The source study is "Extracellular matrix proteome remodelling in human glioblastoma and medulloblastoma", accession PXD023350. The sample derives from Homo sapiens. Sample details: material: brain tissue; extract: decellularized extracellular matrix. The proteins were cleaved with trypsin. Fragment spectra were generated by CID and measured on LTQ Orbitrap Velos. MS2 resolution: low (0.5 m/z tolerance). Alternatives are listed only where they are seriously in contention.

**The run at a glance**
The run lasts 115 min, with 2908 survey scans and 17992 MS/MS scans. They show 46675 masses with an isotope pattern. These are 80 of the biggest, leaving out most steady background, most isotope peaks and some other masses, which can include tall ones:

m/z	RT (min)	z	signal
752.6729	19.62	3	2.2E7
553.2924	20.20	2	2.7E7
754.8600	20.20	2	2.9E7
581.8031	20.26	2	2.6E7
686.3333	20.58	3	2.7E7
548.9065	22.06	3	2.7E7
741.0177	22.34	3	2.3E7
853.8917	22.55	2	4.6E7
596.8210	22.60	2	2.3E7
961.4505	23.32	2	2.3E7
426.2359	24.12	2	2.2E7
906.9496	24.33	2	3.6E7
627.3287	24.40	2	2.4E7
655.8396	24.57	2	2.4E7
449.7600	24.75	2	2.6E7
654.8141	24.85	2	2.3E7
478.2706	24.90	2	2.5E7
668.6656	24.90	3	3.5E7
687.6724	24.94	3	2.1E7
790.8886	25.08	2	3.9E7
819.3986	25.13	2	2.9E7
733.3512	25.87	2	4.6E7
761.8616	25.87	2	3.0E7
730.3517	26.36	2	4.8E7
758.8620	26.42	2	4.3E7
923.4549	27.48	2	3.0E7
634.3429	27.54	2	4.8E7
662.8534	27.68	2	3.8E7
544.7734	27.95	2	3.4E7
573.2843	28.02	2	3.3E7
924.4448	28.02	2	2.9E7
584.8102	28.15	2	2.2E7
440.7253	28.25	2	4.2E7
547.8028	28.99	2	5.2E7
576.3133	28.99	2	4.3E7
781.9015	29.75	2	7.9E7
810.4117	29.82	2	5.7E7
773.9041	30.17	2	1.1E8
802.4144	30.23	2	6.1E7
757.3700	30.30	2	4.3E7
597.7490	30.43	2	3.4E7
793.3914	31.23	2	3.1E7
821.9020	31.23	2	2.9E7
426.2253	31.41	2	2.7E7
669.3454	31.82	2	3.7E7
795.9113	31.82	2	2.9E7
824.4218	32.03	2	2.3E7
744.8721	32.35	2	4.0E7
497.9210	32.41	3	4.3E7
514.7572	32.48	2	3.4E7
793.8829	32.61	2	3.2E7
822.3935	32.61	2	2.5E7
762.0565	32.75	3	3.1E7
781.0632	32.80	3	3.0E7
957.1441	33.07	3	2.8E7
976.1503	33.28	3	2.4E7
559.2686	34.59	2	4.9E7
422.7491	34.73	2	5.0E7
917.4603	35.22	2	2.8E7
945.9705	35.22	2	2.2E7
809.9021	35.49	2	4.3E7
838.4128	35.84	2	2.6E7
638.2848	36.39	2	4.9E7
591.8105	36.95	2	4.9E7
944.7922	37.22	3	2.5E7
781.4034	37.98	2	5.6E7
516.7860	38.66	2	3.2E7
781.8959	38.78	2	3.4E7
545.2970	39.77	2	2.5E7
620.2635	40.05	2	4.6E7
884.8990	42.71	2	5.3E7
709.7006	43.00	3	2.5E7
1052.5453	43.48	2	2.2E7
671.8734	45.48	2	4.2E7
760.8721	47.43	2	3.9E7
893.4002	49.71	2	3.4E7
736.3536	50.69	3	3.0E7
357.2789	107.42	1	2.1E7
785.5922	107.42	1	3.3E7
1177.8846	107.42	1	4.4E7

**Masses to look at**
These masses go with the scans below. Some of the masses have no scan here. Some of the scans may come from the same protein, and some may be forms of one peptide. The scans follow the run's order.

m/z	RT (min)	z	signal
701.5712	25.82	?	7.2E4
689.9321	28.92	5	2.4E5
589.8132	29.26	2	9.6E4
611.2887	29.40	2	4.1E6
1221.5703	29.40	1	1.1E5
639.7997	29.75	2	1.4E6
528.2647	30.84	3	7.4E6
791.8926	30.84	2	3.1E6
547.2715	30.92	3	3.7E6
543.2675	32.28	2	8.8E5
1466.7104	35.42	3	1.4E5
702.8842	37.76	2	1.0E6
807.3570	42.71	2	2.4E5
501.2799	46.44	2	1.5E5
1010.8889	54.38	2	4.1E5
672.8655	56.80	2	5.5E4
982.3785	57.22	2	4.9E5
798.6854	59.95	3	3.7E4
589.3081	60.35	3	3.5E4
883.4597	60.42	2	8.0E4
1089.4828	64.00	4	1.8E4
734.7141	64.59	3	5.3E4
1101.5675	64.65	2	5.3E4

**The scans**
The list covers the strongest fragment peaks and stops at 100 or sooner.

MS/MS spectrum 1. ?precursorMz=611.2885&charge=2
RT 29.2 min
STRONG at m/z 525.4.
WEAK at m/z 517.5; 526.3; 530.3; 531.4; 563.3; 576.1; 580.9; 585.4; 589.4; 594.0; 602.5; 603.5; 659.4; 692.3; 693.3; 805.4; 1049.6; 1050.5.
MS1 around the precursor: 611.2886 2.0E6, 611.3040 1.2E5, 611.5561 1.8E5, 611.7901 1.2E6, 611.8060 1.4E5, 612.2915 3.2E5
Fragment annotation: y9 2+ (525.4) | b5 (530.3) | b5 13C (531.4) | p-H2O 2+ (602.5) | b6 (659.4) | y6 (692.3) | y6 13C (693.3) | y9 (1049.6) | y9 13C (1050.5)
ID: ATPFIEC(+57.02)NGGR (confidence 0.99)

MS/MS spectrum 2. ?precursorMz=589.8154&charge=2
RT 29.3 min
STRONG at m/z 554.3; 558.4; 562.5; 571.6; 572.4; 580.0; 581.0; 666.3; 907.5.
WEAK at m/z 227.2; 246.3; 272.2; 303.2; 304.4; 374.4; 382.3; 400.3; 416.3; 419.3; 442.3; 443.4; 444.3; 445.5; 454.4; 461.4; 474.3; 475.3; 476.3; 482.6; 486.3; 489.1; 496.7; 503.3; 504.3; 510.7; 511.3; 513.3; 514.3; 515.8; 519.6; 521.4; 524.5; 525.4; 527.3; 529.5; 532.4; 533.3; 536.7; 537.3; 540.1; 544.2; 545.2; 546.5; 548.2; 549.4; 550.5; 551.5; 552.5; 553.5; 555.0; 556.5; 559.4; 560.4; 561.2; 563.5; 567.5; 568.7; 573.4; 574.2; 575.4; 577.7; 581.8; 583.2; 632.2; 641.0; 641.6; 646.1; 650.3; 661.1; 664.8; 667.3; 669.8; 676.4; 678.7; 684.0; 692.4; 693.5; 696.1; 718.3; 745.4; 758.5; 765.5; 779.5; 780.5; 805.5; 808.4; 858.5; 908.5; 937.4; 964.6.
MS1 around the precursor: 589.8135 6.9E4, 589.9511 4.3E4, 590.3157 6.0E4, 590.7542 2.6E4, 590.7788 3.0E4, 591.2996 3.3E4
Fragment annotation: y2 (246.3) | b2 (272.2) | y3 (374.4) | b3-H2O (382.3) | b3 (400.3) | y4 (503.3) | b4 (513.3) | b4 13C (514.3) | p-H2O 2+ (581.0) | y5 (666.3) | y5 13C (667.3) | b5 (676.4) | y6 (779.5) | y6 13C (780.5) | b6 (805.5) | y7 (907.5) | y7 13C (908.5)
ID: (+57.02)-LTQLYEQAR (confidence 0.60)

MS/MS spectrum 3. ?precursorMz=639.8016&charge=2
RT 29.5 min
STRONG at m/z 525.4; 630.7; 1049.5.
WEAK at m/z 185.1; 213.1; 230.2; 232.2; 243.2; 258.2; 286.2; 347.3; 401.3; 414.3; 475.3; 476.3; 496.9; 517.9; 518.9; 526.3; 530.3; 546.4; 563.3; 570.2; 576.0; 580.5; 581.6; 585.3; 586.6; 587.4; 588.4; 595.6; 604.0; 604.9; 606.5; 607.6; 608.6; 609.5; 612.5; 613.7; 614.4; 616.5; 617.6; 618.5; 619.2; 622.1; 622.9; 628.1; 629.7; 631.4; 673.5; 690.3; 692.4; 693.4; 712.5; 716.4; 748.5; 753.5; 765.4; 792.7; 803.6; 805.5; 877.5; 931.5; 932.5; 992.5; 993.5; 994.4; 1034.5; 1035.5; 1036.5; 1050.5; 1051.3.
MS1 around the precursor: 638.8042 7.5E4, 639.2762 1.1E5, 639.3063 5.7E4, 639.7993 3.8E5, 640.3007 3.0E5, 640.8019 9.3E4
Against scan 1, the neutral mass is about 57.03 Da heavier. The peaks in common include scan 1's y6, y9 and y9 2+.
Fragment annotation: b2 (230.2) | y9 2+ (525.4) | p-H2O 2+ (630.7) | y6 (692.4) | y6 13C (693.4) | y7 (805.5) | y9 (1049.5) | y9 13C (1050.5)
ID: (+57.02)-ATPFIEC(+57.02)NGGR (confidence 0.70)

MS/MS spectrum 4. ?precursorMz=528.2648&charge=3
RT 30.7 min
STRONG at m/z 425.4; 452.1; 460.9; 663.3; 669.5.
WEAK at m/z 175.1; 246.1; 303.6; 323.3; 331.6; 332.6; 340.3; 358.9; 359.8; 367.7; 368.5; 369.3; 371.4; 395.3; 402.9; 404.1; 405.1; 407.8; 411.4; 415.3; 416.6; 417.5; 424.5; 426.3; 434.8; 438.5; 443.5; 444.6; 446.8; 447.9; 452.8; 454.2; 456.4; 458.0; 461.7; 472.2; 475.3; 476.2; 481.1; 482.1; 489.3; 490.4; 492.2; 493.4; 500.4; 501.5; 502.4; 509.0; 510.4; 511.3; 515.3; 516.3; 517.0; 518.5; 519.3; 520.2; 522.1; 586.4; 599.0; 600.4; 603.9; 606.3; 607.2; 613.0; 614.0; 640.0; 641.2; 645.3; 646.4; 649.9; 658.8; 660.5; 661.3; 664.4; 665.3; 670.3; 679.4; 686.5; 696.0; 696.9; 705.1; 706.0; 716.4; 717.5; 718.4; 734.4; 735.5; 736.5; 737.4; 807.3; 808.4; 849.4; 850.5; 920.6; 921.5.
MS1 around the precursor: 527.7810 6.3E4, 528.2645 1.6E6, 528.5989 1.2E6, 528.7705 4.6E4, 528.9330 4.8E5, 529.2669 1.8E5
Fragment annotation: y1 (175.1) | y2 (246.1) | y7-H2O 2+ (358.9) | y7 2+ (367.7) | b8 2+ (425.4) | y9 2+ (452.8) | b9 2+ (460.9) | b10 2+ (489.3) | y4 (519.3) | y5 (606.3) | y5 13C (607.2) | y6-H2O (645.3) | y6 (663.3) | y6 13C (664.4) | b13 2+ (669.5) | b14 2+ (705.1) | y7-H2O (716.4) | y7-H2O 13C (717.5) | y7 (734.4) | y7 13C (735.5) | b8 (849.4) | b8 13C (850.5) | b9 (920.6) | b9 13C (921.5)
ID: AHNQDLGLAGSC(+57.02)LAR (confidence 0.99)

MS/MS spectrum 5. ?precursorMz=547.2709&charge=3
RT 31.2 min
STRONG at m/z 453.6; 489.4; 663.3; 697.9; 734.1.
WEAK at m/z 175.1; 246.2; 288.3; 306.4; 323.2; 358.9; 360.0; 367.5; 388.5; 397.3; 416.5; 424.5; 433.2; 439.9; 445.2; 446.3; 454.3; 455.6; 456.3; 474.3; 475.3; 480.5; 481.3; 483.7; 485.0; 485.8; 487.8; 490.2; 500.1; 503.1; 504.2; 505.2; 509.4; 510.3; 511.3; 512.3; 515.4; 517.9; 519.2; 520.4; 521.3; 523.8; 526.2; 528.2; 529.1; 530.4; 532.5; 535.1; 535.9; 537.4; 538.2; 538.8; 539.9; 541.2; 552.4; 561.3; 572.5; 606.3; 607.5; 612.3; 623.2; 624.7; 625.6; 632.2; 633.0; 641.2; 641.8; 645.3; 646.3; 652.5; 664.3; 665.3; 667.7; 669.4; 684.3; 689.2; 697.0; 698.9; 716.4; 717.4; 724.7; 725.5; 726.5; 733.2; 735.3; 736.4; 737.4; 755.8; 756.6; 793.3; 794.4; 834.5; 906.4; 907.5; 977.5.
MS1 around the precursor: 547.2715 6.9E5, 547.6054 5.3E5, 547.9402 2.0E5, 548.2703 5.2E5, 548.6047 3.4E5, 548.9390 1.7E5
Fragment annotation: y1 (175.1) | y2 (246.2) | y7 2+ (367.5) | b8 2+ (453.6) | b9 2+ (489.4) | b10 2+ (517.9) | y4 (519.2) | b11 2+ (561.3) | y5 (606.3) | b5 (623.2) | y6-H2O (645.3) | y6 (663.3) | y6 13C (664.3) | b13 2+ (697.9) | b14 2+ (733.2) | y7 (734.1) | y7 13C (735.3) | b7 (793.3) | b7 13C (794.4) | b8 (906.4) | b8 13C (907.5) | b9 (977.5)
ID: (+57.02)-AHNQDLGLAGSC(+57.02)LAR (confidence 0.40); else AHNQD(+57.02)LGLAGSC(+57.02)LAR (confidence 0.20); else AH(+57.02)NQDLGLAGSC(+57.02)LAR (confidence 0.10)
Localization is not certain.

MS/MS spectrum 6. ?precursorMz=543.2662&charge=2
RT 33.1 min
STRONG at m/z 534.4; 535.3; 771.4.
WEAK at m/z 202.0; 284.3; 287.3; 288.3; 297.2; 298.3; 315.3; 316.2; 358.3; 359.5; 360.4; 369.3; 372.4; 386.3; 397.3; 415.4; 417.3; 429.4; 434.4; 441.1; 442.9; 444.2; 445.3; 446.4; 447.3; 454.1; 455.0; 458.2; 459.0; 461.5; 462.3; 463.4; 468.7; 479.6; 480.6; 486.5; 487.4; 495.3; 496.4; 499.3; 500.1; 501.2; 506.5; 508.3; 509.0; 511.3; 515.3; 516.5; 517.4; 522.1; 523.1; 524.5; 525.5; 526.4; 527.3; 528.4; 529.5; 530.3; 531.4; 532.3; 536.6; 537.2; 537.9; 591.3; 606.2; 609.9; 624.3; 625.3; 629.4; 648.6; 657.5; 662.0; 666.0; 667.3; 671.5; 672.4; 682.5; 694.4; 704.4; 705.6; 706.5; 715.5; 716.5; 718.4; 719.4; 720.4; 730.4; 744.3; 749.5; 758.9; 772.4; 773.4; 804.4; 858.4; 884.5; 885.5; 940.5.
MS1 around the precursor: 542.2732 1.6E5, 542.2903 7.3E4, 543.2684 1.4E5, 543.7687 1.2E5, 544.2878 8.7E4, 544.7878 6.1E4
Fragment annotation: b2 (202.0) | a3 (287.3) | b3-H2O (297.2) | b3 (315.3) | y6 2+ (442.9) | b4 (462.3) | b4 13C (463.4) | y3 (495.3) | y3 13C (496.4) | p-H2O 2+ (534.4) | b5 (591.3) | y4 (624.3) | y4 13C (625.3) | y5 (771.4) | y5 13C (772.4) | y6 (884.5) | y6 13C (885.5)
ID: NSLFEYQK(+57.02) (confidence 0.20); else NSLFE(+57.02)YQK (confidence 0.15)
Localization is not certain.

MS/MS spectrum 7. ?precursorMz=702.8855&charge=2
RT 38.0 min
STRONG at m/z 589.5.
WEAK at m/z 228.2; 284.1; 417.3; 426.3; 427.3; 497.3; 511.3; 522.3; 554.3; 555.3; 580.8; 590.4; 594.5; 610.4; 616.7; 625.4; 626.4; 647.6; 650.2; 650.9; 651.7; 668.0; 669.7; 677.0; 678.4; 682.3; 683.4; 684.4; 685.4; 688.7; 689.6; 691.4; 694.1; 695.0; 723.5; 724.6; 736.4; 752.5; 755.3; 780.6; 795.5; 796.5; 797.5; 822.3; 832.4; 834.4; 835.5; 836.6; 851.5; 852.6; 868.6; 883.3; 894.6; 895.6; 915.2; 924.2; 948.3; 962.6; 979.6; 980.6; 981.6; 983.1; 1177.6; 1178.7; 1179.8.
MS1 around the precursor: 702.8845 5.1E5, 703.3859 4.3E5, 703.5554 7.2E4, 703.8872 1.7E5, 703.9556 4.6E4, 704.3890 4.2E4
Fragment annotation: y4 (426.3) | y4 13C (427.3) | y5 (554.3) | y5 13C (555.3) | y12 2+ (589.5) | b6 (610.4) | y6 (625.4) | y6 13C (626.4) | y7 (682.3) | y7 13C (683.4) | p-H2O 2+ (694.1) | b7 (723.5) | b7 13C (724.6) | y8 (795.5) | y8 13C (796.5) | b9 (851.5) | b9 13C (852.6) | b10 (979.6) | b10 13C (980.6) | y12 (1177.6) | y12 13C (1178.7)
ID: (+57.02)-GLPGEVLGAQPGPR (confidence 0.75)

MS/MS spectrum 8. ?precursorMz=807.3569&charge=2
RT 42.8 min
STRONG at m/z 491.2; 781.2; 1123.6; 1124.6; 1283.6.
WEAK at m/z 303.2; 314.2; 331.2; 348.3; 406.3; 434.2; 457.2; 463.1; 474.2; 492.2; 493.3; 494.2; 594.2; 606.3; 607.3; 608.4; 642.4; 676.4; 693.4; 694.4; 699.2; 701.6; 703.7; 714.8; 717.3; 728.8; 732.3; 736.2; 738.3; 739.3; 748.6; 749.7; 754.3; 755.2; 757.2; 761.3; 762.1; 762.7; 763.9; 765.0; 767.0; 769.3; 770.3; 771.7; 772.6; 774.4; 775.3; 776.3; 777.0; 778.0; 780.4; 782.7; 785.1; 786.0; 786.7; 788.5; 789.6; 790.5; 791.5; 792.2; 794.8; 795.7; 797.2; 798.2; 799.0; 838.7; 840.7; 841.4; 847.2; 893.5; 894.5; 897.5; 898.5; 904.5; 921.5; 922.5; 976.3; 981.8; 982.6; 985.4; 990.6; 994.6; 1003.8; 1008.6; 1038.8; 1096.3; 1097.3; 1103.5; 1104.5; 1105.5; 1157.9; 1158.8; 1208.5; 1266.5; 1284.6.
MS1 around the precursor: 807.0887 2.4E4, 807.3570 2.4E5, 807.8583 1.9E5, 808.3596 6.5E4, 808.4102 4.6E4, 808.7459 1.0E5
Fragment annotation: a2 (303.2) | b2 (331.2) | y4 (406.3) | b3-NH3 (474.2) | b3 (491.2) | b3 13C (492.2) | y5 (493.3) | y5 13C (494.2) | y6 (606.3) | y6 13C (607.3) | y12 2+ (642.4) | y7 (693.4) | y7 13C (694.4) | b5 (717.3) | b6 (774.4) | p-H2O 2+ (798.2) | y9 (897.5) | y9 13C (898.5) | b7 (921.5) | b7 13C (922.5) | b9-H2O (1103.5) | b9-H2O 13C (1104.5) | y11 (1123.6) | y11 13C (1124.6) | b10 (1208.5) | y12 (1283.6) | y12 13C (1284.6)
ID: (+57.02)-C(+57.02)LC(+57.02)PEGFSLSSSGR (confidence 0.60)

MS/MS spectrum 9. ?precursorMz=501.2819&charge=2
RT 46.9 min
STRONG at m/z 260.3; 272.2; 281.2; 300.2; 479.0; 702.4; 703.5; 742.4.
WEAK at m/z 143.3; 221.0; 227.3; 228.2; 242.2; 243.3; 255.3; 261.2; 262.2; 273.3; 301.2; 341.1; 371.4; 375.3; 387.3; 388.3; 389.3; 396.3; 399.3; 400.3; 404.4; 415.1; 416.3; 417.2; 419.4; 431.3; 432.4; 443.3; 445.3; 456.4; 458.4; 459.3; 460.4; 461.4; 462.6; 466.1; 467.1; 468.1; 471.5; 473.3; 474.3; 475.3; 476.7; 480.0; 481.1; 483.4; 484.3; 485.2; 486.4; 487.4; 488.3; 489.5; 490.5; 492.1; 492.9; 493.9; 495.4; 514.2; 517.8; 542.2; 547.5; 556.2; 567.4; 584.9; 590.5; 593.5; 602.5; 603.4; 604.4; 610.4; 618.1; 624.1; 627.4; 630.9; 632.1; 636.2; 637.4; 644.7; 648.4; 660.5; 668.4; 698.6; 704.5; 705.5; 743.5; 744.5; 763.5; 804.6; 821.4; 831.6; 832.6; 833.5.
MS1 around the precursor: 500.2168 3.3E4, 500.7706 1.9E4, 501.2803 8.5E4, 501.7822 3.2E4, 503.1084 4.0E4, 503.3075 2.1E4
Fragment annotation: a1 (143.3) | y2-H2O (242.2) | y2 (260.3) | a2 (272.2) | b2 (300.2) | a3 (371.4) | y3 (375.3) | b3 (399.3) | b3 13C (400.3) | y4 (488.3) | b4 (514.2) | y5 (603.4) | b5 (627.4) | y6 (702.4) | y6 13C (703.5) | b6 (742.4) | b6 13C (743.5) | y7 (831.6)
ID: (+57.02)-LEVDIDIK (confidence 0.90)

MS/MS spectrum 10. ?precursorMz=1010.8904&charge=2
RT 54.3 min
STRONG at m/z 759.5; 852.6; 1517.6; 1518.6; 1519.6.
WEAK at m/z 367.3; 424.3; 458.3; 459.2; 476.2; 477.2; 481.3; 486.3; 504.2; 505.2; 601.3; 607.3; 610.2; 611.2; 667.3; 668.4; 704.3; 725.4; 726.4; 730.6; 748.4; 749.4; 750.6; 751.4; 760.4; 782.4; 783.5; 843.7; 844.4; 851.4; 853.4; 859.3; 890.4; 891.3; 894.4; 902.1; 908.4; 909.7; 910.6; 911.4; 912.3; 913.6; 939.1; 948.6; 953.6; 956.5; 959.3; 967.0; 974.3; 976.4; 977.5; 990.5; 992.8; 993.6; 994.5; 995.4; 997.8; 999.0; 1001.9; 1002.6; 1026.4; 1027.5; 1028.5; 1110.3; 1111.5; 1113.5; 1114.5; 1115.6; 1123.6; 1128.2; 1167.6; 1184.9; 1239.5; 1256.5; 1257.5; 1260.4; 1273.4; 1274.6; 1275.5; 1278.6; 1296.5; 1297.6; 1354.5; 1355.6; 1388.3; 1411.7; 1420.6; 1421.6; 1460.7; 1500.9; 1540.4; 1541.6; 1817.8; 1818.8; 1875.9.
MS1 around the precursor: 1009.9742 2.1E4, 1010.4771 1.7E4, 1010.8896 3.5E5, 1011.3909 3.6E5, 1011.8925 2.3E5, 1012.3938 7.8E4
Fragment annotation: no ion series assigned
ID: not identified

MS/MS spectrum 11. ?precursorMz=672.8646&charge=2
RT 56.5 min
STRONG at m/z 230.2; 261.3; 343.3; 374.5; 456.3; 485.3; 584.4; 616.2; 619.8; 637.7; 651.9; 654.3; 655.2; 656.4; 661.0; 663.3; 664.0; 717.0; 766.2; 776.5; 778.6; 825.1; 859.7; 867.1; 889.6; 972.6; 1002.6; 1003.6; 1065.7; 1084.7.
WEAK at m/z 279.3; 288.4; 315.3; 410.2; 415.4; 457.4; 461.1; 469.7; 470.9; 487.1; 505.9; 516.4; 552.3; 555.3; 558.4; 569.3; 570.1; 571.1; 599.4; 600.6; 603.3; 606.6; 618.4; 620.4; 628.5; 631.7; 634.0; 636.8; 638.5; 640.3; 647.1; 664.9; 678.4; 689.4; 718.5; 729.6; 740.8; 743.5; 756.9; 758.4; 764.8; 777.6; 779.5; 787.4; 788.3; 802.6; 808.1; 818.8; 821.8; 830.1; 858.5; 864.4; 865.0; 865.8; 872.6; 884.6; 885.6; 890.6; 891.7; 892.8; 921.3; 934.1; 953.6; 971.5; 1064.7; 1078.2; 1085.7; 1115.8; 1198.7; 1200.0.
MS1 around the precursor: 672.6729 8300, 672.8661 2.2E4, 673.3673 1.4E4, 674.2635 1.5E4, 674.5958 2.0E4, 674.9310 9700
Fragment annotation: b2 (230.2) | y2 (261.3) | a3 (315.3) | b3 (343.3) | y3 (374.5) | b4 (456.3) | b4 13C (457.4) | y9 2+ (558.4) | y5-NH3 (599.4) | y6 (776.5) | y6 13C (777.6) | b7 (858.5) | y7-NH3 (872.6) | y7 (889.6) | y7 13C (890.6) | b8-H2O (953.6) | b8 (971.5) | y8 (1002.6) | y8 13C (1003.6) | b9 (1084.7) | b9 13C (1085.7) | y9 (1115.8) | b10 (1198.7)
ID: (+57.02)-DGIILC(+57.02)ELINK (confidence 0.65); else D(+57.02)GIILC(+57.02)ELINK (confidence 0.05)
Localization is not certain.

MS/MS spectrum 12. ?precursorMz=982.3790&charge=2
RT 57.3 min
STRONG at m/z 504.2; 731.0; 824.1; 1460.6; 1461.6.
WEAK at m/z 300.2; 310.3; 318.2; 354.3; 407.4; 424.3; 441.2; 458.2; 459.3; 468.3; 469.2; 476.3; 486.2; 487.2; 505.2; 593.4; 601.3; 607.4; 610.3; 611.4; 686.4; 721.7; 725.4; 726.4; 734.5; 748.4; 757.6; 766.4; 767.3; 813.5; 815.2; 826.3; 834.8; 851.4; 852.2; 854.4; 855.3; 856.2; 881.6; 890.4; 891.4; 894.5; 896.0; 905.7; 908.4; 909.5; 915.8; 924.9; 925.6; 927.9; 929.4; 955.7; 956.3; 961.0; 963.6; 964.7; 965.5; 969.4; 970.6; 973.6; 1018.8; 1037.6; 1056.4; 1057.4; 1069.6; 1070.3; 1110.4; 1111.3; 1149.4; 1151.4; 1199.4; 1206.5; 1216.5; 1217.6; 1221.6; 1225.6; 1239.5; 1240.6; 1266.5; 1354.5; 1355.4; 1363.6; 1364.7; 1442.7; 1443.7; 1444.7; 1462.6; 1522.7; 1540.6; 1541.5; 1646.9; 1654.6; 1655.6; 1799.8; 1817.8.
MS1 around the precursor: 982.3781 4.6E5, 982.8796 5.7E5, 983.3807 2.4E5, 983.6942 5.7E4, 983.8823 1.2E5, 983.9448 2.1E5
Fragment annotation: b3-H2O (300.2) | y2 (310.3) | b3 (318.2) | y3 (424.3) | a4 (476.3) | b4-H2O (486.2) | b4 (504.2) | b4 13C (505.2) | y4 (610.3) | y4 13C (611.4) | y5 (725.4) | y5 13C (726.4) | y11 2+ (731.0) | b6 (748.4) | y12 2+ (824.1) | y6 (854.4) | y6 13C (855.3) | y13 2+ (881.6) | b7 (908.4) | b7 13C (909.5) | y14 2+ (924.9) | y7 (969.4) | y7 13C (970.6) | p-H2O 2+ (973.6) | y8 (1056.4) | y8 13C (1057.4) | b9 (1110.4) | b9 13C (1111.3) | y9-NH3 (1199.4) | y9 (1216.5) | y9 13C (1217.6) | b10 (1239.5) | b10 13C (1240.6) | b11 (1354.5) | b11 13C (1355.4) | y10 (1363.6) | y10 13C (1364.7) | y11-H2O (1442.7) | y11-NH3 (1443.7) | y11-NH3 13C (1444.7) | y11 (1460.6) | y11 13C (1461.6) | b12 (1540.6) | b12 13C (1541.5) | b13 (1654.6) | b13 13C (1655.6)
ID: DSDWPFC(+57.02)SDEDWNYK (confidence 0.99)

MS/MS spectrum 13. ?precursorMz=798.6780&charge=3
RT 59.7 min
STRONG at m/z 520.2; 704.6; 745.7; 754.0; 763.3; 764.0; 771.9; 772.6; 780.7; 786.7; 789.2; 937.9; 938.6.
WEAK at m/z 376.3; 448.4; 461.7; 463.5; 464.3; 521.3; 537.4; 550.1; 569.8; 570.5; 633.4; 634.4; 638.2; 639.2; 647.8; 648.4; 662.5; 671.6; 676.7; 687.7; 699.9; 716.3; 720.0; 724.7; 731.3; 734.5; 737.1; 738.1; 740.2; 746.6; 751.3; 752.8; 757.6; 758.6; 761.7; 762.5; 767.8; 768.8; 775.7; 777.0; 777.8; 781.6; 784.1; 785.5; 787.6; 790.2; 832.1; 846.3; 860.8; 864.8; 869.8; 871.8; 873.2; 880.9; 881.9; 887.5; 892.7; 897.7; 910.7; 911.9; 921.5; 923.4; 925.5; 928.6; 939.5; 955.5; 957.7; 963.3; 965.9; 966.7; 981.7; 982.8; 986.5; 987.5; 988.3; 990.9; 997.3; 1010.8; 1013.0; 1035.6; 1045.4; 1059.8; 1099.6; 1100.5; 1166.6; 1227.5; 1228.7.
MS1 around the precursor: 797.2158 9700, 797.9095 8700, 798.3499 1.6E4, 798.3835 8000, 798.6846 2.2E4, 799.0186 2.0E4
Fragment annotation: y3 (376.3) | y5 (520.2) | y5 13C (521.3) | y6 (633.4) | y6 13C (634.4) | b11 2+ (671.6) | y12 2+ (704.6) | b12 2+ (737.1) | y13 2+ (754.0) | y8 (921.5) | b15 2+ (937.9) | b8 (986.5) | b8 13C (987.5) | b9 (1099.6) | b9 13C (1100.5) | y10 (1166.6)
ID: EGYC(+57.02)FTEVLQNMC(+57.02)QIGSSNR with an M+1 precursor (confidence 0.40); else EGYC(+57.02)FTEVLQ(+0.98)NMC(+57.02)QIGSSNR (confidence 0.25); else EGYC(+57.02)FTEVLQN(+0.98)MC(+57.02)QIGSSNR (confidence 0.20)

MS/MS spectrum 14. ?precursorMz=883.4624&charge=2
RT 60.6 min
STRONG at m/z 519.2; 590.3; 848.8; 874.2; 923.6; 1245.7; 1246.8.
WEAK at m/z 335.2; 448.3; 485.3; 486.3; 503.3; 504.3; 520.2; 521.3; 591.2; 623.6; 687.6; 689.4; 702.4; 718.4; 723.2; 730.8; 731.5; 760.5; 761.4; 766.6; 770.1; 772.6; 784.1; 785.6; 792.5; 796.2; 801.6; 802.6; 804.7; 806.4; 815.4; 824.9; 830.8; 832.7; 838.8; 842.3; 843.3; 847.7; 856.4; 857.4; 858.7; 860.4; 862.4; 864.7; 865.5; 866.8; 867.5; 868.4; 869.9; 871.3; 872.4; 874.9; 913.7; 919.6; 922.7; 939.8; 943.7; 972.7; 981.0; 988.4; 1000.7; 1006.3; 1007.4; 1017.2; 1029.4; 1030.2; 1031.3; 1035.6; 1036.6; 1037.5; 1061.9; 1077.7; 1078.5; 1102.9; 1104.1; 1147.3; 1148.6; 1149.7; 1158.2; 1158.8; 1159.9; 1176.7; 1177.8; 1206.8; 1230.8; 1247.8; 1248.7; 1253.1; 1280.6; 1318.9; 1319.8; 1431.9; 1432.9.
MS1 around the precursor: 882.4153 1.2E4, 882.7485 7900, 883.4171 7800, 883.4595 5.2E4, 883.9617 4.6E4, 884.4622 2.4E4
Fragment annotation: y2 (335.2) | y3 (448.3) | b5-H2O (503.3) | y4 (519.2) | y4 13C (520.2) | b5 (521.3) | y5 (590.3) | y5 13C (591.2) | y11 2+ (623.6) | y12 2+ (687.6) | y6 (689.4) | b7 (731.5) | y7 (760.5) | y7 13C (761.4) | y14 2+ (804.7) | y9 (1035.6) | y9 13C (1036.6) | b10 (1077.7) | b11 (1176.7) | b11 13C (1177.8) | b12-NH3 (1230.8) | y11 (1245.7) | y11 13C (1246.8) | b13 (1318.9) | b13 13C (1319.8) | b14 (1431.9) | b14 13C (1432.9)
ID: ASFSQPLFQAVAAIC(+57.02)R (confidence 0.99)

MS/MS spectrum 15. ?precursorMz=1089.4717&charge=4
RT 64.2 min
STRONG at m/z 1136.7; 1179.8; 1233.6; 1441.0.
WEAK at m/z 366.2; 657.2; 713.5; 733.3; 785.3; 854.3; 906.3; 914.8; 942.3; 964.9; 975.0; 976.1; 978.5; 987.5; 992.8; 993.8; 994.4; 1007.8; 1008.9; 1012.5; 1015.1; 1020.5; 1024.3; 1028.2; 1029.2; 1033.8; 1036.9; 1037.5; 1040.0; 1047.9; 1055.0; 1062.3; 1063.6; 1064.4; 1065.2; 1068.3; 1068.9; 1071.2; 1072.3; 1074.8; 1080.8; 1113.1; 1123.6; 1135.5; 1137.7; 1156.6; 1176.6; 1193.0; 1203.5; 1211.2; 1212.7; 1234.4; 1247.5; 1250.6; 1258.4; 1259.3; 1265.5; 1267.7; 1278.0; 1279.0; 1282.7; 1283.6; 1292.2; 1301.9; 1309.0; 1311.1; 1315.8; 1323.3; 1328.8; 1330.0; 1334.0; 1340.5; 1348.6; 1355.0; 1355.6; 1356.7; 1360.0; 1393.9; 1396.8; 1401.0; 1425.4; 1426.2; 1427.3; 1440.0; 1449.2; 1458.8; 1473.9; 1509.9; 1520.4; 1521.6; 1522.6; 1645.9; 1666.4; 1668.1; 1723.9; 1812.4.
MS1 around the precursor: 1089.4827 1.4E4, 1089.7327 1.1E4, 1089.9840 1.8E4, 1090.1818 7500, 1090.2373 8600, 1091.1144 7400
Fragment annotation: no ion series assigned
ID: unknown

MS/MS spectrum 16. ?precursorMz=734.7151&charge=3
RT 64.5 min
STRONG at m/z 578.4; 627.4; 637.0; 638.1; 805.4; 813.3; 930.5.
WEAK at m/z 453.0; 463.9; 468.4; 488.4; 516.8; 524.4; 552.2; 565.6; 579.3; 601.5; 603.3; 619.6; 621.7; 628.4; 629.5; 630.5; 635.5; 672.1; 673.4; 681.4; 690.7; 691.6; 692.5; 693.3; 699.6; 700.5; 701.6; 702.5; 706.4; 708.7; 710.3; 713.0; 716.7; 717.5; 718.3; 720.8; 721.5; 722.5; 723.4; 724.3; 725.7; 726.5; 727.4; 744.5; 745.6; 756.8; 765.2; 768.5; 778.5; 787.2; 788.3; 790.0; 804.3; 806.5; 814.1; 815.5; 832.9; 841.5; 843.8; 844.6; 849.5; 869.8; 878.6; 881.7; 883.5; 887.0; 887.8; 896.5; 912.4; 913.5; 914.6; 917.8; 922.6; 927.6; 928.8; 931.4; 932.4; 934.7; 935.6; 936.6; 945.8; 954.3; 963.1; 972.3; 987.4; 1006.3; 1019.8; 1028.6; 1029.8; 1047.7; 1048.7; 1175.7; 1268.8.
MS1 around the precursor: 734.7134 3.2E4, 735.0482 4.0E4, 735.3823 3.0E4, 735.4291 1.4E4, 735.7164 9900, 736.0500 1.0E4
Fragment annotation: y5 (578.4) | y5 13C (579.3) | y11 2+ (637.0) | y6-H2O (673.4) | b12 2+ (699.6) | b7 (744.5) | b7 13C (745.6) | y13 2+ (787.2) | y7 (805.4) | y7 13C (806.5) | b14 2+ (813.3) | y14 2+ (843.8) | y15 2+ (887.0) | b8-NH3 (913.5) | b8-NH3 13C (914.6) | b8 or y16 2+ (930.5) | b17 2+ (972.3) | b18 2+ (1028.6) | y9 (1047.7) | y10 (1175.7)
ID: VNESSLNWPQLENIGNFIK (confidence 0.99)

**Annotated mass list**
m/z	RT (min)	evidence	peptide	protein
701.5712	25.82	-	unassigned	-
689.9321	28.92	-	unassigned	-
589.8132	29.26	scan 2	(+57.02)-LTQLYEQAR (uncertain)	FERMT3, if the peptide is right
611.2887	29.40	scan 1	ATPFIEC(+57.02)NGGR	COL4A2
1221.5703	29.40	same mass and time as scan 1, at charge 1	ATPFIEC(+57.02)NGGR	COL4A2
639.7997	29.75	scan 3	(+57.02)-ATPFIEC(+57.02)NGGR (uncertain)	COL4A2, if the peptide is right
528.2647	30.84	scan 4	AHNQDLGLAGSC(+57.02)LAR	COL4A2
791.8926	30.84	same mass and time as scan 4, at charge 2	AHNQDLGLAGSC(+57.02)LAR	COL4A2
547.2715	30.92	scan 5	(+57.02)-AHNQDLGLAGSC(+57.02)LAR (only a guess)	COL4A2, if the peptide is right
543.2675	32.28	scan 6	NSLFEYQK(+57.02) (only a guess)	FGA, if the peptide is right
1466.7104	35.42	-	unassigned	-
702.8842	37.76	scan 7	(+57.02)-GLPGEVLGAQPGPR (uncertain)	COL4A2, if the peptide is right
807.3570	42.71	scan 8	(+57.02)-C(+57.02)LC(+57.02)PEGFSLSSSGR (uncertain)	FBN1, if the peptide is right
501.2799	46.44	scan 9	(+57.02)-LEVDIDIK	FGA
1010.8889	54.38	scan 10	unassigned	-
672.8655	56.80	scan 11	(+57.02)-DGIILC(+57.02)ELINK (uncertain)	CNN3, if the peptide is right
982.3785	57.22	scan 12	DSDWPFC(+57.02)SDEDWNYK	FGA
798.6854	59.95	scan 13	EGYC(+57.02)FTEVLQNMC(+57.02)QIGSSNR with an M+1 precursor (modification uncertain)	FBN1
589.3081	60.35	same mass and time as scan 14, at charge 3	ASFSQPLFQAVAAIC(+57.02)R	FERMT3
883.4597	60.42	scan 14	ASFSQPLFQAVAAIC(+57.02)R	FERMT3
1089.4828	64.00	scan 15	unassigned	-
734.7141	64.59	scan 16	VNESSLNWPQLENIGNFIK	CNN3
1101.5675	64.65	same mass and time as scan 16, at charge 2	VNESSLNWPQLENIGNFIK	CNN3

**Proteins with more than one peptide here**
- Scans 1 and 4: 2 peptides of Collagen alpha-2(IV) chain (COL4A2, P08572). These scans cover residues 1526-1540 and 1652-1662 of its 1712 residues. Scans 3, 5 and 7 may belong here too.
- Scans 9 and 12: 2 peptides of Fibrinogen alpha chain (FGA, P02671). These scans cover residues 49-63 and 169-176 of its 866 residues. Scan 6 may belong here too.